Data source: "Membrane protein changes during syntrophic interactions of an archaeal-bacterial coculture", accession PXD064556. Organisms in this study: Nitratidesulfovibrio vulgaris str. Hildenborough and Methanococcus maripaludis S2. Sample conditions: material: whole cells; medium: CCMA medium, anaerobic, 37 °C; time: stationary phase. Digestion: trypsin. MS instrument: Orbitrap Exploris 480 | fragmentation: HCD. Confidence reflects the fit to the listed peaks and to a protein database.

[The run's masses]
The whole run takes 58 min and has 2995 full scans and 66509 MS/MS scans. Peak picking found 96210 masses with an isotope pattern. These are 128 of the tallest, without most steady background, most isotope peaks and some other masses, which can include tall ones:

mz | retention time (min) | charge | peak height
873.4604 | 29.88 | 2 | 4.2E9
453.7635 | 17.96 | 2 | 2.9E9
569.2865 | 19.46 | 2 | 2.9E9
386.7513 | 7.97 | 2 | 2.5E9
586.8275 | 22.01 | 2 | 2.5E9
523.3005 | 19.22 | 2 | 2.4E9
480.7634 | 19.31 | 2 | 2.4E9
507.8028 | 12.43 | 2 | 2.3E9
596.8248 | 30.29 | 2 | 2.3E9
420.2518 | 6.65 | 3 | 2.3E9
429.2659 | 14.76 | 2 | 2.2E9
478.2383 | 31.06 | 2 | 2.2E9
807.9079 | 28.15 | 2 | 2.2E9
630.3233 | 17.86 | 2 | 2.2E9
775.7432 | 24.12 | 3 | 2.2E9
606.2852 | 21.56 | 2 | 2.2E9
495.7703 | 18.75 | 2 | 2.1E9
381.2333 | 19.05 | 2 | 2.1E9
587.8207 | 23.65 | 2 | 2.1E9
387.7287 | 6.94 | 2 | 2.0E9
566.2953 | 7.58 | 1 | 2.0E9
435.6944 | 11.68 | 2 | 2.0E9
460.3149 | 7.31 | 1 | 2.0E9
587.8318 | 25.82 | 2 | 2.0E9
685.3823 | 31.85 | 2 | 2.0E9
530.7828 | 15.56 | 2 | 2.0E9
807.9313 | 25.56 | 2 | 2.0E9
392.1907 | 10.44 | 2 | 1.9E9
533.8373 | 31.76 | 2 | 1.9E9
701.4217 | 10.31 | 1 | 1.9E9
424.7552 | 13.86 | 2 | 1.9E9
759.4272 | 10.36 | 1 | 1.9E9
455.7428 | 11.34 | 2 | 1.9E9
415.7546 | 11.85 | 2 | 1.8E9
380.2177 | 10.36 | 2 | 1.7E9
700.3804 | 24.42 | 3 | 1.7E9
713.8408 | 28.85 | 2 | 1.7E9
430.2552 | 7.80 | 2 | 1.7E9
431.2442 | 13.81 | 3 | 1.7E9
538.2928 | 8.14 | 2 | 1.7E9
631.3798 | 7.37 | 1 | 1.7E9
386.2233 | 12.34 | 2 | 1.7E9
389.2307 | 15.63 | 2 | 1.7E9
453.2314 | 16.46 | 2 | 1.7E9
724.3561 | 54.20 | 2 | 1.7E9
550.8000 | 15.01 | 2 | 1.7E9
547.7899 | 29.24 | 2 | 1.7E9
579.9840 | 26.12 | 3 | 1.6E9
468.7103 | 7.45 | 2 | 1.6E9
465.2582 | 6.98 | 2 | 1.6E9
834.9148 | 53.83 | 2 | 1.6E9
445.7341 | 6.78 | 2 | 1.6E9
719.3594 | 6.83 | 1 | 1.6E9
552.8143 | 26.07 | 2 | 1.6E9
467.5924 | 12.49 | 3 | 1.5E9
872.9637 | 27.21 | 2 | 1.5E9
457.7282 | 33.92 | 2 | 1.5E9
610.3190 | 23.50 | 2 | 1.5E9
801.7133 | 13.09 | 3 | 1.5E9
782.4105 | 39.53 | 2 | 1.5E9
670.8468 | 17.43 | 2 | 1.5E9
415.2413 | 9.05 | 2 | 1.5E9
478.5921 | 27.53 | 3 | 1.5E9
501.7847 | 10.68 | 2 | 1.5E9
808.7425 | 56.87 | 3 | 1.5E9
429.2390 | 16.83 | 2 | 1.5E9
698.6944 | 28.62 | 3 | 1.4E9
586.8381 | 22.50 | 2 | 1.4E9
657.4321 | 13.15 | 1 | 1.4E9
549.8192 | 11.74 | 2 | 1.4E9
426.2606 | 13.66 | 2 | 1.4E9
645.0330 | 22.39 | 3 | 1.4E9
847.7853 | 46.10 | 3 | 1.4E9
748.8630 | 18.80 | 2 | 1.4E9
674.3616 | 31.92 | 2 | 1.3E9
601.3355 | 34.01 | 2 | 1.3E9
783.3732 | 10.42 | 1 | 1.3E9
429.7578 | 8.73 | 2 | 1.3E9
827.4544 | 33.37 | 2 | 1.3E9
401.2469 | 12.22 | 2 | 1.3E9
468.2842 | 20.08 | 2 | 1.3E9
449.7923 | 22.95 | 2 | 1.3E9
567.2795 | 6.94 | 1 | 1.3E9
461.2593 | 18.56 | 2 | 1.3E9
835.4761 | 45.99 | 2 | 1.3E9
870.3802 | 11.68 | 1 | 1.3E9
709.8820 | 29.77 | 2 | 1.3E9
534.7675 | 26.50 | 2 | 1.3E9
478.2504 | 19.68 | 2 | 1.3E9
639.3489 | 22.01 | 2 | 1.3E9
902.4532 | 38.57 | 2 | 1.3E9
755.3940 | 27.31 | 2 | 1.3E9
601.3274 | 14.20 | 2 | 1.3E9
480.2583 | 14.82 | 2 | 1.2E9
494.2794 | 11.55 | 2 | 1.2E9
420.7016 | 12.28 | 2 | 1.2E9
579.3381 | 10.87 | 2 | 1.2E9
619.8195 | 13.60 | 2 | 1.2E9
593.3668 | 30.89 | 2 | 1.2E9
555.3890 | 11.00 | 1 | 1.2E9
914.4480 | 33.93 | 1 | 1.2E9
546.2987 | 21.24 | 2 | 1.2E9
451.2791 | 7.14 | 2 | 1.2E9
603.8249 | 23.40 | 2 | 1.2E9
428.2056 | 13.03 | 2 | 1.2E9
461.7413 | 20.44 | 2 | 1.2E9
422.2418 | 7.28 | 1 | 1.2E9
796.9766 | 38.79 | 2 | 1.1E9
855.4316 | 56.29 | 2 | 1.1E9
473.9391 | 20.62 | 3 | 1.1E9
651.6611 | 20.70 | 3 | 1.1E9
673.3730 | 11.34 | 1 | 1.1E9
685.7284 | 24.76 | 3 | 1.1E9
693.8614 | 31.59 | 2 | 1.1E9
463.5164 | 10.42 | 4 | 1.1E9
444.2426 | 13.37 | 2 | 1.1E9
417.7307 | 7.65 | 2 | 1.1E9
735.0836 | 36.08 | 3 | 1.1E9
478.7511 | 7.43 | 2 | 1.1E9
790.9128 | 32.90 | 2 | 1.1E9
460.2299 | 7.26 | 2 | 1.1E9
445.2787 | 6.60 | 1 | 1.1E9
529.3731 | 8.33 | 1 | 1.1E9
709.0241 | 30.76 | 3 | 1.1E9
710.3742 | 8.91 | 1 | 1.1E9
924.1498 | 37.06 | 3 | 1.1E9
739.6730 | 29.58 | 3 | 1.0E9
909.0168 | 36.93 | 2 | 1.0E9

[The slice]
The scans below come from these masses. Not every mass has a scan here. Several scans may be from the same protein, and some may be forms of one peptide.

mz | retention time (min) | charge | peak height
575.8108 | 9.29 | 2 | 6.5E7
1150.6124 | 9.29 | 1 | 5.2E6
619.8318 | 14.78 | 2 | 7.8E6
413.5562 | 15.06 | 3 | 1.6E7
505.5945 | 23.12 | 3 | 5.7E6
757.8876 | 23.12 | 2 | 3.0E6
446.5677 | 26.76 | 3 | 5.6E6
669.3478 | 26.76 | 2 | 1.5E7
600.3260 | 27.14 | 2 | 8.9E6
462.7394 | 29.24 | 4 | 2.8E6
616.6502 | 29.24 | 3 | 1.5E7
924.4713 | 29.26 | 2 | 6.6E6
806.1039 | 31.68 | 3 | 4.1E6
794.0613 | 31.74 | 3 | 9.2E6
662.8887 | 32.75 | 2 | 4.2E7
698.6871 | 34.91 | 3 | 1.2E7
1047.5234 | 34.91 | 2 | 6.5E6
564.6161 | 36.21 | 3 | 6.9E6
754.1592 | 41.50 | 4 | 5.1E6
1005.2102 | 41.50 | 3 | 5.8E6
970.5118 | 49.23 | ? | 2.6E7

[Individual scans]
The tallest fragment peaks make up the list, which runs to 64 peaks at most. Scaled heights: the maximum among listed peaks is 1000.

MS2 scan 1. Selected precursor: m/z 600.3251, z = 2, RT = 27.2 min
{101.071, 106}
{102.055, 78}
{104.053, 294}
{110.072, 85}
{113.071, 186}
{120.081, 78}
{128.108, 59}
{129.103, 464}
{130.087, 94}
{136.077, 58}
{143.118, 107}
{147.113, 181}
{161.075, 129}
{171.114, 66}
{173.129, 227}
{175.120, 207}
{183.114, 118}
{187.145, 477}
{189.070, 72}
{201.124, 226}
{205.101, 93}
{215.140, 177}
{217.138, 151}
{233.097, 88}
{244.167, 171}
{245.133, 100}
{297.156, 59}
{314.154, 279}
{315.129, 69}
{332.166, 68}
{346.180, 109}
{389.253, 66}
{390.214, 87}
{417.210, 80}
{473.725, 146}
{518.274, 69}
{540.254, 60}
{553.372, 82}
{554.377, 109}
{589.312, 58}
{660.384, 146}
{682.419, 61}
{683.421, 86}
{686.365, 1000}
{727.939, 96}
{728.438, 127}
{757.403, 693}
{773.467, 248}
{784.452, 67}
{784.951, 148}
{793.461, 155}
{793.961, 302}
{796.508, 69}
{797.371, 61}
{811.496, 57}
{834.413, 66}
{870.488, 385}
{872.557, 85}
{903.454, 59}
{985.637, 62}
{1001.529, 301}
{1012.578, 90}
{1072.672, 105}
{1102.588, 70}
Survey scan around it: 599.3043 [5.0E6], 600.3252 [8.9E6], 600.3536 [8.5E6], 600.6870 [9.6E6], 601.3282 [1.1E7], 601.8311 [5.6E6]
Peaks accounted for: [(129.10, "y1-H2O"), (104.05, "immonium M"), (147.11, "y1"), (244.17, "y2"), (161.08, "a2"), (130.09, "y1-NH3"), (553.37, "y5"), (102.06, "immonium E"), (189.07, "b2"), (389.25, "y7-H2O++"), (682.42, "y6")]
Assignment: GMDTIEPVLPK, probability 0.90
From: Phenylalanine--tRNA ligase beta subunit (pheT, Q728S0, Nitratidesulfovibrio vulgaris)

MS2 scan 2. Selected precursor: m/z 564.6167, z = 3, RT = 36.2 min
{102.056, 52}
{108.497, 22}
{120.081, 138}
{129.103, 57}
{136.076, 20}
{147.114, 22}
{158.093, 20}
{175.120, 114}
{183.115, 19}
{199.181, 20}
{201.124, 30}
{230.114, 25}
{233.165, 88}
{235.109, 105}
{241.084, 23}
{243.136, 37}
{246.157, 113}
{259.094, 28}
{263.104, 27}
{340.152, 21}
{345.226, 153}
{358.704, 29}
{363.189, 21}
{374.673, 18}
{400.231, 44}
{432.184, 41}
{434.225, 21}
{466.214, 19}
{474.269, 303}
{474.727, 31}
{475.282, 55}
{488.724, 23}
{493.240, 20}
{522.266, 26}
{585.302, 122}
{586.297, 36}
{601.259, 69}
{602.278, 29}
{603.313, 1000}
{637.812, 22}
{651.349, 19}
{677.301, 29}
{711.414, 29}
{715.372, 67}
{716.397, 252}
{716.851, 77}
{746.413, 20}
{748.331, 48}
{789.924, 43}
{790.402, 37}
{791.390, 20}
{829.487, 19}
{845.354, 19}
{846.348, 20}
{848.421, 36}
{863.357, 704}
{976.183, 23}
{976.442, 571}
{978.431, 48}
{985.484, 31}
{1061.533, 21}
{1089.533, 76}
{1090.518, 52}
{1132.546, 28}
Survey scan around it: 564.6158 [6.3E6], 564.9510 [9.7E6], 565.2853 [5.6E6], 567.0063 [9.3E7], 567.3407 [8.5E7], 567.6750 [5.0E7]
Peaks accounted for: [(603.31, "y5"), (863.36, "b7"), (976.44, "b8"), (474.27, "y4"), (716.40, "y6"), (345.23, "y3"), (120.08, "immonium F"), (585.30, "y5-H2O"), (175.12, "y1"), (246.16, "y2"), (235.11, "a2"), (1089.53, "b9"), (715.37, "y12++"), (102.06, "immonium E"), (748.33, "b6"), (432.18, "b7++"), (243.14, "int. IE"), (358.70, "y6++"), (259.09, "int. EE"), (263.10, "b2"), (241.08, "int. EE-H2O"), (488.72, "b8++"), (1061.53, "a9"), (158.09, "y1-NH3"), (845.35, "b7-H2O"), (829.49, "y7"), (374.67, "b6++")]
Assignment: DFEREADLIEEVAR, probability 0.99
From: Phenylalanine--tRNA ligase beta subunit (pheT, Q728S0, Nitratidesulfovibrio vulgaris)

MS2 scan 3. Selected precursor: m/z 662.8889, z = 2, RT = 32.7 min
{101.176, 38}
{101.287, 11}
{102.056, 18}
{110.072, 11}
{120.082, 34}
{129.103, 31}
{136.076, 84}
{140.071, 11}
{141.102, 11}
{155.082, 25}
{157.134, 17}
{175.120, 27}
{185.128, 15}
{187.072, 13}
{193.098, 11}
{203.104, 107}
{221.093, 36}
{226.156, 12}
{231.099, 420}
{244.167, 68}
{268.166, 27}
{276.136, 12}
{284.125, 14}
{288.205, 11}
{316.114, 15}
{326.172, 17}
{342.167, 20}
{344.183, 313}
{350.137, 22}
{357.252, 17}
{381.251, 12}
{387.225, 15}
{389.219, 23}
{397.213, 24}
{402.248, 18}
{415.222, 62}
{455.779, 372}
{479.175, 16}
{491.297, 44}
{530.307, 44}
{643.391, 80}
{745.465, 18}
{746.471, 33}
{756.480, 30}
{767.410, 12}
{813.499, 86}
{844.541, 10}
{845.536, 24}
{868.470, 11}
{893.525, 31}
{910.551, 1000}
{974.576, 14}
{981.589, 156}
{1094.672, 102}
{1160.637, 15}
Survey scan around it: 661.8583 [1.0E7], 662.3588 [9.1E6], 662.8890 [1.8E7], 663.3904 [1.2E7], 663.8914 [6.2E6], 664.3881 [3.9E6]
Peaks accounted for: [(910.55, "y8"), (231.10, "b2"), (455.78, "y8++"), (344.18, "b3"), (981.59, "y9"), (203.10, "a2"), (1094.67, "y10"), (813.50, "y7"), (643.39, "y5"), (415.22, "b4"), (530.31, "y4"), (491.30, "y9++"), (893.53, "y8-NH3"), (756.48, "y6"), (268.17, "int. PGL"), (175.12, "y1"), (155.08, "int. PG"), (397.21, "b4-H2O"), (102.06, "immonium E"), (402.25, "y3"), (326.17, "b3-H2O"), (157.13, "int. LA-CO"), (185.13, "int. LA"), (387.23, "a4"), (381.25, "int. PGLL"), (288.21, "y2")]
Assignment: TELAPGLLQNLR, probability 0.99
From: Phenylalanine--tRNA ligase beta subunit (pheT, Q728S0, Nitratidesulfovibrio vulgaris)

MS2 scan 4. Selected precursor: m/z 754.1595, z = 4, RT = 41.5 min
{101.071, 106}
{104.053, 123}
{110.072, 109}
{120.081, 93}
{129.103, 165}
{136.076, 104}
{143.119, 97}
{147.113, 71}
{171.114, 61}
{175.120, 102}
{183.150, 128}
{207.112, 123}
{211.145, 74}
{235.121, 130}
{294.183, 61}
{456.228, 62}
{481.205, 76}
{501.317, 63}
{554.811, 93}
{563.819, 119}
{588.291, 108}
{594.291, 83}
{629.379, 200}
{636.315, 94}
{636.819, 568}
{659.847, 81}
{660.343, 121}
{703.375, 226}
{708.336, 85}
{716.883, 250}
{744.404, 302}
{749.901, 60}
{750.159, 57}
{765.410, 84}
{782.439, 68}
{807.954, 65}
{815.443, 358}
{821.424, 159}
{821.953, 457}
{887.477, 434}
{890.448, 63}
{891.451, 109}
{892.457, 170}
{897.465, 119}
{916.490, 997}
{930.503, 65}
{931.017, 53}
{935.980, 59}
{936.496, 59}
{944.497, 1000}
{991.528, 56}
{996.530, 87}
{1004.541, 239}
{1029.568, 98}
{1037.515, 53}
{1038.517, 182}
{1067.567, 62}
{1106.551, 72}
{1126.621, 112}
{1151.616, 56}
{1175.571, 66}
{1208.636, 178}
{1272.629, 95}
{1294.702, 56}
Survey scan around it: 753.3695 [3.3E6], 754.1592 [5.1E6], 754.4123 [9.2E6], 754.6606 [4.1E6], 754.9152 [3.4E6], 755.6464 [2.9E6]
Peaks accounted for: [(944.50, "b17++"), (916.49, "y8"), (821.95, "b15++"), (887.48, "b16++"), (815.44, "y7"), (744.40, "y6"), (716.88, "b13++"), (629.38, "y5"), (892.46, "b8"), (821.42, "b7"), (183.15, "int. IP-CO"), (104.05, "immonium M"), (660.34, "b12++"), (563.82, "y10++"), (1126.62, "y10"), (110.07, "immonium H"), (101.07, "immonium Q"), (175.12, "y1"), (1029.57, "y9"), (143.12, "int. AV-CO"), (554.81, "y10-H2O++"), (708.34, "b6"), (765.41, "b14++"), (594.29, "b5"), (481.21, "b4"), (211.15, "int. IP"), (1106.55, "b10"), (501.32, "y4"), (456.23, "int. PIMN"), (171.11, "int. AV"), (749.90, "p-NH3++++"), (935.98, "b17-NH3++"), (991.53, "b9")]
Assignment: DLDHLNLAVDGRIPIMNPLTADQNVLR, probability 0.99
From: Phenylalanine--tRNA ligase beta subunit (pheT, Q728S0, Nitratidesulfovibrio vulgaris)

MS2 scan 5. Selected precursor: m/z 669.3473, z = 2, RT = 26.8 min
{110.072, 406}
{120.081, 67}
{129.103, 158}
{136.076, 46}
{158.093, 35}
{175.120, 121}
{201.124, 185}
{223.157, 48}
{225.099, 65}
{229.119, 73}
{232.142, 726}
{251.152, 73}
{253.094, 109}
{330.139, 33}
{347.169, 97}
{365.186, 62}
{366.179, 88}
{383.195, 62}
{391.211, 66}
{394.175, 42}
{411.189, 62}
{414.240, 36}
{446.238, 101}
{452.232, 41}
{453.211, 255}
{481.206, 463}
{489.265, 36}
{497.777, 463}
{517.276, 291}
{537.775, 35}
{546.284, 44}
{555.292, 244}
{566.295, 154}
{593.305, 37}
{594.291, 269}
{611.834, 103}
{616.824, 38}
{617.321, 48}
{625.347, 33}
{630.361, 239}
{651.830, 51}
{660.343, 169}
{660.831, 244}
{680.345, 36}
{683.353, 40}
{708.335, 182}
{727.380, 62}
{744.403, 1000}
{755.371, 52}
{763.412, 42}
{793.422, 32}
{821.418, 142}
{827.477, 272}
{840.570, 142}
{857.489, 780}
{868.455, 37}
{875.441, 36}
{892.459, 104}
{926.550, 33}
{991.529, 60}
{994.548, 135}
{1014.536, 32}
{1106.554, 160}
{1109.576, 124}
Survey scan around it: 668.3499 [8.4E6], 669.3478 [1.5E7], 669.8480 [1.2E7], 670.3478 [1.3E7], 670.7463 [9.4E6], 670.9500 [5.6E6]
Compared with scan 4, the neutral mass is about 1675.93 Da lighter. Recurring here: scan 4's b4, b5, b6, b7, b8, b9, b10 and y1.
Peaks accounted for: [(744.40, "y7"), (857.49, "y8"), (232.14, "y2"), (497.78, "y9++"), (481.21, "b4"), (110.07, "immonium H"), (517.28, "y5"), (594.29, "b5"), (453.21, "a4"), (555.29, "y10++"), (660.83, "p-NH3++"), (630.36, "y6"), (201.12, "a2"), (708.34, "b6"), (660.34, "p-H2O++"), (1106.55, "b10"), (566.30, "a5"), (821.42, "b7"), (994.55, "y9"), (1109.58, "y10"), (175.12, "y1"), (253.09, "int. DH"), (892.46, "b8"), (611.83, "y11++"), (446.24, "y4"), (347.17, "y3"), (366.18, "int. LDH"), (229.12, "b2"), (251.15, "int. HL"), (225.10, "int. DH-CO"), (727.38, "y7-NH3"), (991.53, "b9"), (223.16, "int. HL-CO"), (546.28, "y10-H2O++"), (489.27, "y9-NH3++"), (158.09, "y1-NH3"), (330.14, "y3-NH3"), (793.42, "a7")]
Assignment: DLDHLNLAVDGR, probability 0.99
From: Phenylalanine--tRNA ligase beta subunit (pheT, Q728S0, Nitratidesulfovibrio vulgaris)

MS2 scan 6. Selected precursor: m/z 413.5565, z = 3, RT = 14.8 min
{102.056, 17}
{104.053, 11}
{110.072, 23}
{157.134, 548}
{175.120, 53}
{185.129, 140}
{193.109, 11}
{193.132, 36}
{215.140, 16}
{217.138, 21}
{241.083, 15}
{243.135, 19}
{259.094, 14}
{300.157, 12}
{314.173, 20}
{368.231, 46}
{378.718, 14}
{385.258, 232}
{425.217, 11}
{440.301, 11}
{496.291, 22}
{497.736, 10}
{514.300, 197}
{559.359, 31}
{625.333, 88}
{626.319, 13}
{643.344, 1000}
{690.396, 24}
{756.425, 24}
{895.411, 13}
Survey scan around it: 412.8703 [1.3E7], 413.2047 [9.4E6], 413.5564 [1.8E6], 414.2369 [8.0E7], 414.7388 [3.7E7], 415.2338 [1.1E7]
Peaks accounted for: [(175.12, "y1"), (102.06, "immonium E"), (895.41, "y8-NH3"), (440.30, "b4"), (425.22, "y3")]
Assignment: RLGLSSEASYR, probability 0.90
From: Phenylalanine--tRNA ligase beta subunit (pheT, Q728S0, Nitratidesulfovibrio vulgaris)
Further peaks fit a co-eluting peptide: AIEEPLR (2+), giving b2 185.13, b3 314.17, y3 385.26, y4 514.30, y5 643.34, y6 756.43

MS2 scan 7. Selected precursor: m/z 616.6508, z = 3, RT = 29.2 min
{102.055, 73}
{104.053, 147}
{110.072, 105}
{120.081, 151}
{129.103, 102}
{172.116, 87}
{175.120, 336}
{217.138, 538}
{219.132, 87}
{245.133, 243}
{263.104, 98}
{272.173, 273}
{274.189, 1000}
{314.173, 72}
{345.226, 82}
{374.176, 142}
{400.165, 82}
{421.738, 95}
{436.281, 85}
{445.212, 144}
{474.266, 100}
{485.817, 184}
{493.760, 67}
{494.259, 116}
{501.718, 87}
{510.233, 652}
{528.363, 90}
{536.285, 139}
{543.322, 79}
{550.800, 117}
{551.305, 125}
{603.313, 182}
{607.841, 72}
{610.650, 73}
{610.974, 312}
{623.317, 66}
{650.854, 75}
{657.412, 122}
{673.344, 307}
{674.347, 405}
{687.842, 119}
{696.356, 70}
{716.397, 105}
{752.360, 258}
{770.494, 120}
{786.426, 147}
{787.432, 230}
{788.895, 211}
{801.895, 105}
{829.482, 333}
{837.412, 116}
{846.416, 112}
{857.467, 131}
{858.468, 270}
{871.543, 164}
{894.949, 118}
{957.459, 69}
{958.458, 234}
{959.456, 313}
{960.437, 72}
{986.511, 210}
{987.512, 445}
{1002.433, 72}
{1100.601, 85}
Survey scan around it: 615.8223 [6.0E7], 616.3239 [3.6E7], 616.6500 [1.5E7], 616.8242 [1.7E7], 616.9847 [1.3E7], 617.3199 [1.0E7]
Against scan 2, this peptide measures about 156.10 Da heavier. The peaks in common include that scan's y1, y3, y4, y5, y6 and y7. Shifted by that mass, divided by the ion's charge: scan 2's b7++ to 510.23 (b8++ here).
Peaks accounted for: [(510.23, "b8++"), (175.12, "y1"), (829.48, "y7"), (610.97, "p-NH3+++"), (752.36, "b12++"), (603.31, "y5"), (120.08, "immonium F"), (687.84, "b11++"), (837.41, "b14++"), (846.42, "y14++"), (716.40, "y6"), (801.90, "b13++"), (474.27, "y4"), (501.72, "b8-NH3++"), (345.23, "y3"), (650.85, "y11++"), (610.65, "p-H2O+++"), (102.06, "immonium E"), (1002.43, "b8-NH3"), (623.32, "b10++")]
Assignment: RDFEREADLIEEVAR, probability 0.99
From: Phenylalanine--tRNA ligase beta subunit (pheT, Q728S0, Nitratidesulfovibrio vulgaris)
Further peaks fit a co-eluting peptide: MLEALHFDVR (2+), giving b2 245.13, y2 274.19, b3 374.18, b4 445.21, y4 536.29, y5 673.34, y6 786.43, y7 857.47, b8 957.46, y8 986.51

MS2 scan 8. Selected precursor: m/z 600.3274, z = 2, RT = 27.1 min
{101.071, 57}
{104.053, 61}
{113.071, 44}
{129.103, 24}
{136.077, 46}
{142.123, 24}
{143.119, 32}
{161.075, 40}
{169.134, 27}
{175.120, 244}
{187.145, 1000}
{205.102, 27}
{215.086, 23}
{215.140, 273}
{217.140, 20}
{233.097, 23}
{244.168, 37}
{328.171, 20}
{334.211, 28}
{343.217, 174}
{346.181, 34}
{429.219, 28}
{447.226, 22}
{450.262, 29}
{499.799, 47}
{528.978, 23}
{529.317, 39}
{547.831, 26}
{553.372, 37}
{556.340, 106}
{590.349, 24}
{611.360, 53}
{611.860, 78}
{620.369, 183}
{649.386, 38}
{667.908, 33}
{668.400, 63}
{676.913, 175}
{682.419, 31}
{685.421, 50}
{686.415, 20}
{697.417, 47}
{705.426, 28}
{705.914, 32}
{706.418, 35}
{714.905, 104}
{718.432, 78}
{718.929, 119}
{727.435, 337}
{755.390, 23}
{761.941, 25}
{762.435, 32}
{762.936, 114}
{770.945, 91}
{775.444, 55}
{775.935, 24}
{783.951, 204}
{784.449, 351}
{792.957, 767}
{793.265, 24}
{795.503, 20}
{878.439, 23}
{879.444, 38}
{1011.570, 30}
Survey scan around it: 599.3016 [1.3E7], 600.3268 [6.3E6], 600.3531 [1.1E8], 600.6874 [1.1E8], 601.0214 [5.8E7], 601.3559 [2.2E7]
The same precursor as scan 1 and at about the same time. Shared peaks include that scan's y2, y5 and y6.
Peaks accounted for: [(104.05, "immonium M"), (161.08, "a2"), (244.17, "y2"), (553.37, "y5"), (682.42, "y6"), (1011.57, "y9"), (129.10, "y1-H2O"), (795.50, "y7")]
Assignment: GMDTIEPVLPK, probability 0.90
From: Phenylalanine--tRNA ligase beta subunit (pheT, Q728S0, Nitratidesulfovibrio vulgaris)

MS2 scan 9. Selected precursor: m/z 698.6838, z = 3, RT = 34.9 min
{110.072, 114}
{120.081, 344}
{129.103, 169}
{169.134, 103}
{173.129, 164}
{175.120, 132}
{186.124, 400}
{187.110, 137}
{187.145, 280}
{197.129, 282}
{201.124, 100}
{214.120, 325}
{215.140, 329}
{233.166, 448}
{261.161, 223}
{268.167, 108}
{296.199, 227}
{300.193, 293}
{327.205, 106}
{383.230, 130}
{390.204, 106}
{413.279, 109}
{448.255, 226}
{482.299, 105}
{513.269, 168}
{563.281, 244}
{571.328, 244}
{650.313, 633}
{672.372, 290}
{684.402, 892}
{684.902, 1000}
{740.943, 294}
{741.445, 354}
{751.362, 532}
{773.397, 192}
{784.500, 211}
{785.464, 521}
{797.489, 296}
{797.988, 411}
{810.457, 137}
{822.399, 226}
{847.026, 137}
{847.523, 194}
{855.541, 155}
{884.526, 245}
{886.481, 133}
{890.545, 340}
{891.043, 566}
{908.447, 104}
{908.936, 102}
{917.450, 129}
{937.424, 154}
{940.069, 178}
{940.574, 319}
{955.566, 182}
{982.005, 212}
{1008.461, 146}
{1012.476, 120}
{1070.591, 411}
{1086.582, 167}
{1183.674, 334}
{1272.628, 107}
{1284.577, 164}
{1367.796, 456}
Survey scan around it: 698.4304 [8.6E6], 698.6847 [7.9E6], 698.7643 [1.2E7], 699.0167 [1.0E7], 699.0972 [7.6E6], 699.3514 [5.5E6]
Peaks accounted for: [(650.31, "y6"), (751.36, "y7"), (233.17, "a2"), (120.08, "immonium F"), (563.28, "y5"), (448.26, "y4"), (822.40, "y8"), (261.16, "b2"), (1284.58, "y12"), (937.42, "y9"), (1008.46, "y10"), (810.46, "b7"), (175.12, "y1"), (110.07, "immonium H"), (1272.63, "b11"), (390.20, "b3")]
Assignment: LFEVAHIFEADATSDTTAR, probability 0.99
From: Phenylalanine--tRNA ligase beta subunit (pheT, Q728S0, Nitratidesulfovibrio vulgaris)
Further peaks fit a co-eluting peptide: NVLDAVLTPVAER (2+), giving b2 214.12, b3 327.21, b5 513.27, y6 672.37, y8 884.53, y9 955.57, y10 1070.59, y11 1183.67

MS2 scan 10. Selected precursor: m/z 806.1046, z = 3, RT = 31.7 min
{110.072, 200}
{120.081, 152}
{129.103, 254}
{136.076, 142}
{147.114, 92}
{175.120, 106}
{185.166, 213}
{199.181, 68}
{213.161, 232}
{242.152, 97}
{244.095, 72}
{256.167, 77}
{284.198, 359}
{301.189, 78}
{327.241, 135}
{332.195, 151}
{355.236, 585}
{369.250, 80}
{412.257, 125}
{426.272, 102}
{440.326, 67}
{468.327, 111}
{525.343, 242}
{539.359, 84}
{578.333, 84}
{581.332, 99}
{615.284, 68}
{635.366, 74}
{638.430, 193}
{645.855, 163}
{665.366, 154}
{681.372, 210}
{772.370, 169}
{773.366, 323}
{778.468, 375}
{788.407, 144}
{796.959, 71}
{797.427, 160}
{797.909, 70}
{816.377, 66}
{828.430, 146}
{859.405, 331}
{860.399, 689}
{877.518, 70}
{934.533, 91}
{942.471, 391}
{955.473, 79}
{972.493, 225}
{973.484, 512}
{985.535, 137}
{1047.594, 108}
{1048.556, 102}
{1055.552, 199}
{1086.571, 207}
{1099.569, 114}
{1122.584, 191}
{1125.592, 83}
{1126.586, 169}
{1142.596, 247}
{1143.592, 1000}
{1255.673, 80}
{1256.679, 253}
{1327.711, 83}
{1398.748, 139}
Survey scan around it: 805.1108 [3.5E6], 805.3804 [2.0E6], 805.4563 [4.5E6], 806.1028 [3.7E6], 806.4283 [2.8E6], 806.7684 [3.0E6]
Peaks accounted for: [(1143.59, "y21-NH3++"), (942.47, "y8"), (284.20, "int. LGL"), (129.10, "y1-H2O"), (681.37, "b13++"), (110.07, "immonium H"), (1055.55, "y9"), (1126.59, "y10"), (645.86, "b12++"), (665.37, "y6"), (120.08, "immonium F"), (332.20, "y3"), (828.43, "y7"), (136.08, "immonium Y"), (581.33, "b11++"), (242.15, "int. AGL"), (147.11, "y1"), (934.53, "b9"), (578.33, "y5"), (877.52, "b8")]
Assignment: LKHWAAGLGLNEAINYSFVGQK, probability 0.99
From: Phenylalanine--tRNA ligase beta subunit (pheT, Q728S0, Nitratidesulfovibrio vulgaris)

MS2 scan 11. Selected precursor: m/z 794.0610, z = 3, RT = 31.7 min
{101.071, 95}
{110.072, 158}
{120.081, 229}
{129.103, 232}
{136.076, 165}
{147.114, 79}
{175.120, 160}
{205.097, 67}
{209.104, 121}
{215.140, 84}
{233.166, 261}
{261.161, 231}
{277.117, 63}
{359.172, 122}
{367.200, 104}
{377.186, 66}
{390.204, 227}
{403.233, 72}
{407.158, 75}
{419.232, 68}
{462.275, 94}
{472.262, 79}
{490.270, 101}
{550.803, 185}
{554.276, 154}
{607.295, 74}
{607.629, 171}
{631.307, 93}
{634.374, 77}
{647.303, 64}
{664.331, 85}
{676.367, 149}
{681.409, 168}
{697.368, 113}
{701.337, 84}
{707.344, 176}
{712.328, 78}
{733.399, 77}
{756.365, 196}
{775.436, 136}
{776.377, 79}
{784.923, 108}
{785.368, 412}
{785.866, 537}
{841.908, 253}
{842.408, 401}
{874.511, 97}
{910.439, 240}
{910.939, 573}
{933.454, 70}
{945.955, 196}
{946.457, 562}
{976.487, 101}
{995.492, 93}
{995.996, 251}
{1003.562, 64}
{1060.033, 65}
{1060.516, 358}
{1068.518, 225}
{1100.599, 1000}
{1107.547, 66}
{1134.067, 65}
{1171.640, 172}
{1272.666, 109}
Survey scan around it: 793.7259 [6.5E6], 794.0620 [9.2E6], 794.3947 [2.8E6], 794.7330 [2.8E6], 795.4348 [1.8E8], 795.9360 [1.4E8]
Peaks accounted for: [(910.94, "y16++ isotope"), (946.46, "y17++ isotope"), (785.87, "y14++ isotope"), (785.37, "y14++"), (842.41, "y15++ isotope"), (233.17, "a2"), (841.91, "y15++"), (996.00, "y18++ isotope"), (910.44, "y16++"), (261.16, "b2"), (120.08, "immonium F"), (390.20, "b3"), (945.96, "y17++"), (175.12, "y1"), (110.07, "immonium H"), (554.28, "y10++"), (697.37, "b6"), (367.20, "y6++"), (995.49, "y18++"), (733.40, "y6"), (1107.55, "y10"), (647.30, "y12++")]
Assignment: LFEVAHIFEADATSDTTARER picked at isotope +1, probability 0.99
From: Phenylalanine--tRNA ligase beta subunit (pheT, Q728S0, Nitratidesulfovibrio vulgaris)

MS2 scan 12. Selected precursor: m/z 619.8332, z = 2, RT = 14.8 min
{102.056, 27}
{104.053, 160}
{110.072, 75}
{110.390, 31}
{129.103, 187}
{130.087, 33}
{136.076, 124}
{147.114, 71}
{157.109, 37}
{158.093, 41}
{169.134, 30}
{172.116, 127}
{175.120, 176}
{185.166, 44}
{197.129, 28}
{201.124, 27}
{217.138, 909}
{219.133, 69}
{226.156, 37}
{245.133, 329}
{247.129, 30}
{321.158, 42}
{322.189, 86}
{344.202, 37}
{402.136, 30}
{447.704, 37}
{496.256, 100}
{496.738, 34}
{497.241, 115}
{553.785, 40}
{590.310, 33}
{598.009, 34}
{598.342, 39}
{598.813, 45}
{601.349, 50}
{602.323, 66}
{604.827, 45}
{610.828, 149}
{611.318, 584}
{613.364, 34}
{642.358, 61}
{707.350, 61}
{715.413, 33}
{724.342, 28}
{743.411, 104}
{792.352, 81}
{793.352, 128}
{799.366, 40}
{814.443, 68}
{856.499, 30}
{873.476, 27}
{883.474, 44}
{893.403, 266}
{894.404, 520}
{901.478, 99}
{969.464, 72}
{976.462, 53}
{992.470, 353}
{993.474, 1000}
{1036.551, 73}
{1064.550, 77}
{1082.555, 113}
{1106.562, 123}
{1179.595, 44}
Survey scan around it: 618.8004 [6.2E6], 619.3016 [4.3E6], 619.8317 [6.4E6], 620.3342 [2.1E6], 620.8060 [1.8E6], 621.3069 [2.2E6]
Peaks accounted for: [(611.32, "p-NH3++"), (175.12, "y1"), (610.83, "p-H2O++"), (136.08, "immonium Y"), (1082.56, "y10"), (743.41, "b7"), (496.26, "y4"), (901.48, "b9"), (1064.55, "b10"), (1036.55, "a10"), (969.46, "y9"), (814.44, "b8"), (883.47, "b9-H2O"), (321.16, "y2-NH3"), (158.09, "y1-NH3"), (799.37, "y7"), (157.11, "y1-H2O"), (715.41, "a7"), (102.06, "immonium E")]
Assignment: RLGLSSEASYR, probability 0.99
From: Phenylalanine--tRNA ligase beta subunit (pheT, Q728S0, Nitratidesulfovibrio vulgaris)

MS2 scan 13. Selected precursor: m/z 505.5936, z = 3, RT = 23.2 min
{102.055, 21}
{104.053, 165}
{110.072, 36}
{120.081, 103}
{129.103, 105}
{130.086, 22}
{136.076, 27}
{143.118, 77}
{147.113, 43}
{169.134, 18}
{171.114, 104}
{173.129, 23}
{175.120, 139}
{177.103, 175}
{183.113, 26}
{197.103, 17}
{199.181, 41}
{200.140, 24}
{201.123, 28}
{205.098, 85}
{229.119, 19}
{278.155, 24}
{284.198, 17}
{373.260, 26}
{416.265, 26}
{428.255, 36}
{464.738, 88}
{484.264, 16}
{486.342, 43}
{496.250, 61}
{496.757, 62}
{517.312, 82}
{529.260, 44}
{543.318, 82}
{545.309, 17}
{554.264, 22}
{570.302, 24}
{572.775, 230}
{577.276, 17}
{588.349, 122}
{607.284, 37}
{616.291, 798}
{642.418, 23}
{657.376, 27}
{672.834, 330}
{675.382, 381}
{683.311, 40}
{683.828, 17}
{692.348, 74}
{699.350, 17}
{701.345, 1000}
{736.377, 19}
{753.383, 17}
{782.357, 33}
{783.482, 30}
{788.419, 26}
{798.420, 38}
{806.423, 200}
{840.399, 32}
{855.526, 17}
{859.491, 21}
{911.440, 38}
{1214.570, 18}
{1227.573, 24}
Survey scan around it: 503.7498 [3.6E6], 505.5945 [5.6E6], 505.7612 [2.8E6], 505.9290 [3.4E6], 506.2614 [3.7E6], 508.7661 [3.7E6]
Peaks accounted for: [(701.35, "y12++"), (616.29, "y10++"), (672.83, "y11++"), (572.78, "y9++"), (175.12, "y1"), (171.11, "b2"), (120.08, "immonium F"), (464.74, "y7++"), (143.12, "a2"), (529.26, "y8++"), (911.44, "y7-NH3"), (607.28, "y10-H2O++"), (840.40, "y6-NH3"), (201.12, "int. LS"), (136.08, "immonium Y"), (183.11, "int. LS-H2O"), (173.13, "int. LS-CO"), (102.06, "immonium E"), (284.20, "b3")]
Assignment: LGLSSEASYRFER, probability 0.99
From: Phenylalanine--tRNA ligase beta subunit (pheT, Q728S0, Nitratidesulfovibrio vulgaris)

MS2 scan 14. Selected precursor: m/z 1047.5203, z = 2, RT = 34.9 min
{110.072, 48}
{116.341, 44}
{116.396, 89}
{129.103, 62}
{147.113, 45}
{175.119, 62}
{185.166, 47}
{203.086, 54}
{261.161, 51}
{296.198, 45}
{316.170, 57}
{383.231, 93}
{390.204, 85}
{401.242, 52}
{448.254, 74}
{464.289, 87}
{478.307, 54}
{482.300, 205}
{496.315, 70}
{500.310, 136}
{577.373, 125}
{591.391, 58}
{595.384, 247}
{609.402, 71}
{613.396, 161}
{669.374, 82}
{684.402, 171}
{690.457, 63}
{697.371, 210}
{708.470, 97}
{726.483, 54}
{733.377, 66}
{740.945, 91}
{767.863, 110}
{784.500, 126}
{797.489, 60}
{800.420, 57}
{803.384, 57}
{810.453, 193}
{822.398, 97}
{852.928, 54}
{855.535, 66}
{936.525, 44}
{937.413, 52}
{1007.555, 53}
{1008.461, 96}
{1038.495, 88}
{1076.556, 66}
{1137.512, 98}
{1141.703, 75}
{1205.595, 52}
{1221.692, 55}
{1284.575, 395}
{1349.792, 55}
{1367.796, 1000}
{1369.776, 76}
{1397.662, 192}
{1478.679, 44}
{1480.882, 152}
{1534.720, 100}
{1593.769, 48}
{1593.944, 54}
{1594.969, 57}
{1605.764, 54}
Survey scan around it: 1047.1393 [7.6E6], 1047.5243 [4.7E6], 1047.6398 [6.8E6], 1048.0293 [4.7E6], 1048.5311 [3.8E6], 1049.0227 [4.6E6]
Same neutral mass as scan 9, in a different charge state and at about the same time. Recurring here: scan 9's b2, b3, b7, y1, y4, y8, y10 and y12.
Peaks accounted for: [(1284.58, "y12"), (697.37, "b6"), (810.45, "b7"), (1397.66, "y13"), (767.86, "y14++"), (1534.72, "y14"), (1137.51, "y11"), (822.40, "y8"), (1008.46, "y10"), (390.20, "b3"), (669.37, "a6"), (448.25, "y4"), (175.12, "y1"), (803.38, "y15++"), (1605.76, "y15"), (261.16, "b2"), (110.07, "immonium H")]
Assignment: LFEVAHIFEADATSDTTAR, probability 0.99
From: Phenylalanine--tRNA ligase beta subunit (pheT, Q728S0, Nitratidesulfovibrio vulgaris)
Further peaks fit a co-eluting peptide: LTVSVLLPEGTKAPALAATLK (2+), giving y1 147.11, b4 401.24, b5 500.31, b6 613.40, b7 726.48, y8 784.50, y9 855.54, y12 1141.70, y14 1367.80, y15 1480.88

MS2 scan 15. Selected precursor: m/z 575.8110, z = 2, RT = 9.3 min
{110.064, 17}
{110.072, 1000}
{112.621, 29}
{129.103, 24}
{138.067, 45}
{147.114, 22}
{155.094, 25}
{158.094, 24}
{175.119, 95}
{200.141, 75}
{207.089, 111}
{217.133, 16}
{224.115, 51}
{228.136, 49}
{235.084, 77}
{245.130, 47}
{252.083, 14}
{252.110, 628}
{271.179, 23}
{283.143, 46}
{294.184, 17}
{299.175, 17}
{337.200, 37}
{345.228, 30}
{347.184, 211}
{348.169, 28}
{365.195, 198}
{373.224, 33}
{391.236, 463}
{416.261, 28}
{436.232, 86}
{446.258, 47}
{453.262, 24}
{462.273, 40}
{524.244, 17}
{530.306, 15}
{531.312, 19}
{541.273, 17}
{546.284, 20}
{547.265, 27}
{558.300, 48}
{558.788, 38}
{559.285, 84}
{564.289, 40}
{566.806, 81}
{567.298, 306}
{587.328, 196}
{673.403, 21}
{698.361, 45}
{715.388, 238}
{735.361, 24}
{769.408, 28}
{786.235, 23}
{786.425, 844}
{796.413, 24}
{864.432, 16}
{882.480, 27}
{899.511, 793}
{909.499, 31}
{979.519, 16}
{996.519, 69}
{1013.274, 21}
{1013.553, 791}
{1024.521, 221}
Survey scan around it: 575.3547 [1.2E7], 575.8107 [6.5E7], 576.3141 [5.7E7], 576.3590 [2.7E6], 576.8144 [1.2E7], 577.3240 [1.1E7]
Peaks accounted for: [(110.07, "immonium H"), (786.43, "y8"), (899.51, "y9"), (1013.55, "y10"), (252.11, "b2"), (567.30, "p-NH3++"), (715.39, "y7"), (347.18, "b3-H2O"), (365.20, "b3"), (587.33, "y6"), (175.12, "y1"), (436.23, "b4"), (566.81, "p-H2O++"), (235.08, "b2-NH3"), (200.14, "int. NI-CO"), (996.52, "y10-NH3"), (224.12, "a2"), (228.14, "int. NI"), (698.36, "y7-NH3"), (564.29, "b5"), (337.20, "a3"), (345.23, "y3"), (348.17, "b3-NH3"), (416.26, "y4"), (882.48, "y9-NH3"), (547.27, "b5-NH3"), (735.36, "b7"), (158.09, "y1-NH3"), (271.18, "y2-NH3"), (546.28, "b5-H2O"), (299.18, "int. NIA"), (530.31, "y5")]
Assignment: HNIAQGNAGLR, probability 0.99
From: Phenylalanine--tRNA ligase beta subunit (pheT, Q728S0, Nitratidesulfovibrio vulgaris)

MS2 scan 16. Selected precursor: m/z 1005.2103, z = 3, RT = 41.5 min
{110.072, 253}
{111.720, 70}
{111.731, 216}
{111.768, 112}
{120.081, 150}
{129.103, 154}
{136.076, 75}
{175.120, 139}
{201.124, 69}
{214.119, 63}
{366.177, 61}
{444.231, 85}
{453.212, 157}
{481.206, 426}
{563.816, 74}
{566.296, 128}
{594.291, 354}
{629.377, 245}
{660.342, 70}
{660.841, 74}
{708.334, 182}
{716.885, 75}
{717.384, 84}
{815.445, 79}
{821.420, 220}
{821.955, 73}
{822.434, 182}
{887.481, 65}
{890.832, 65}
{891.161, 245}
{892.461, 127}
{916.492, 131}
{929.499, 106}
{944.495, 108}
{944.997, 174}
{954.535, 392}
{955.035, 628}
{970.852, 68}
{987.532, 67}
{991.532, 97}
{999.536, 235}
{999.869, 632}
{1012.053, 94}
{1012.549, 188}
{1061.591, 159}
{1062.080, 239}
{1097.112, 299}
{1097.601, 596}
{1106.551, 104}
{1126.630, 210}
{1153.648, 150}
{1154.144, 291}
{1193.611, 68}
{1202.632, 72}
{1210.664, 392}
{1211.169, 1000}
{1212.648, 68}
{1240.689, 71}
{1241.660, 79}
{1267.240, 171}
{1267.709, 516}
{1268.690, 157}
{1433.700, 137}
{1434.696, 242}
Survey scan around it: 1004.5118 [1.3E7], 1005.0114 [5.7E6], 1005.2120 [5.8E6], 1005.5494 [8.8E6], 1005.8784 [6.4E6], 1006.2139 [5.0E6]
Same neutral mass as scan 4, in a different charge state and at about the same time. Recurring here: that scan's b16++, b17++, y1, y5, y7, y8, y10 and y10++.
Peaks accounted for: [(1211.17, "y22++ isotope"), (999.87, "p-NH3+++ isotope"), (955.04, "y17++ isotope"), (481.21, "b4"), (1210.66, "y22++"), (954.54, "y17++"), (594.29, "b5"), (1097.11, "y20++"), (1154.14, "y21++ isotope"), (110.07, "immonium H"), (629.38, "y5"), (999.54, "p-NH3+++"), (821.42, "b7"), (1126.63, "y10"), (1012.55, "y9-NH3"), (708.33, "b6"), (945.00, "b17++ isotope"), (1061.59, "y19++"), (453.21, "a4"), (1153.65, "y21++"), (175.12, "y1"), (916.49, "y8"), (566.30, "a5"), (892.46, "b8"), (944.50, "b17++"), (1106.55, "b10"), (991.53, "b9"), (1012.05, "y18++"), (717.38, "b13++ isotope"), (815.45, "y7"), (716.89, "b13++"), (563.82, "y10++"), (660.84, "b12++ isotope"), (821.96, "b15++"), (1240.69, "y11"), (660.34, "b12++"), (201.12, "a2"), (887.48, "b16++"), (890.83, "y24+++"), (214.12, "int. NV"), (366.18, "int. LDH")]
Assignment: DLDHLNLAVDGRIPIMNPLTADQNVLR, probability 0.99
From: Phenylalanine--tRNA ligase beta subunit (pheT, Q728S0, Nitratidesulfovibrio vulgaris)

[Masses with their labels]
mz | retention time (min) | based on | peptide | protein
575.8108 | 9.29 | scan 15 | HNIAQGNAGLR | pheT
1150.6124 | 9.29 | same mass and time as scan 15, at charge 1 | HNIAQGNAGLR | pheT
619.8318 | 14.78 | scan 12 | RLGLSSEASYR | pheT
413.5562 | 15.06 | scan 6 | RLGLSSEASYR | pheT
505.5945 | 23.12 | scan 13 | LGLSSEASYRFER | pheT
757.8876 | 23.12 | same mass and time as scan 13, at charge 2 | LGLSSEASYRFER | pheT
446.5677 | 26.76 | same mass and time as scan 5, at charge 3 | DLDHLNLAVDGR | pheT
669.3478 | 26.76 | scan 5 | DLDHLNLAVDGR | pheT
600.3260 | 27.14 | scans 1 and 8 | GMDTIEPVLPK | pheT
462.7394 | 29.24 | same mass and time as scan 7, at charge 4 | RDFEREADLIEEVAR | pheT
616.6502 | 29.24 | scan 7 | RDFEREADLIEEVAR | pheT
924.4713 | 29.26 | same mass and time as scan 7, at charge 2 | RDFEREADLIEEVAR | pheT
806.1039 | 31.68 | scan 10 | LKHWAAGLGLNEAINYSFVGQK | pheT
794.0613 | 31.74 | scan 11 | LFEVAHIFEADATSDTTARER picked at isotope +1 | pheT
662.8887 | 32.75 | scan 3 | TELAPGLLQNLR | pheT
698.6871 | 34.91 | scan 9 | LFEVAHIFEADATSDTTAR | pheT
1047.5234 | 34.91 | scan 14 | LFEVAHIFEADATSDTTAR | pheT
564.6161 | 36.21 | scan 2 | DFEREADLIEEVAR | pheT
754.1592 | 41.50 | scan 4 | DLDHLNLAVDGRIPIMNPLTADQNVLR | pheT
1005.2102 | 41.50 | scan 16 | DLDHLNLAVDGRIPIMNPLTADQNVLR | pheT
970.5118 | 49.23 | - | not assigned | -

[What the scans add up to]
- Scans 1, 2, 3, 4, 5, 6, 7, 8, 9, 10, 11, 12, 13, 14, 15 and 16: 12 peptides of Phenylalanine--tRNA ligase beta subunit (pheT, Q728S0, Nitratidesulfovibrio vulgaris). These scans cover residues 351-364, 455-469, 472-482 and 503-595 of its 798 residues.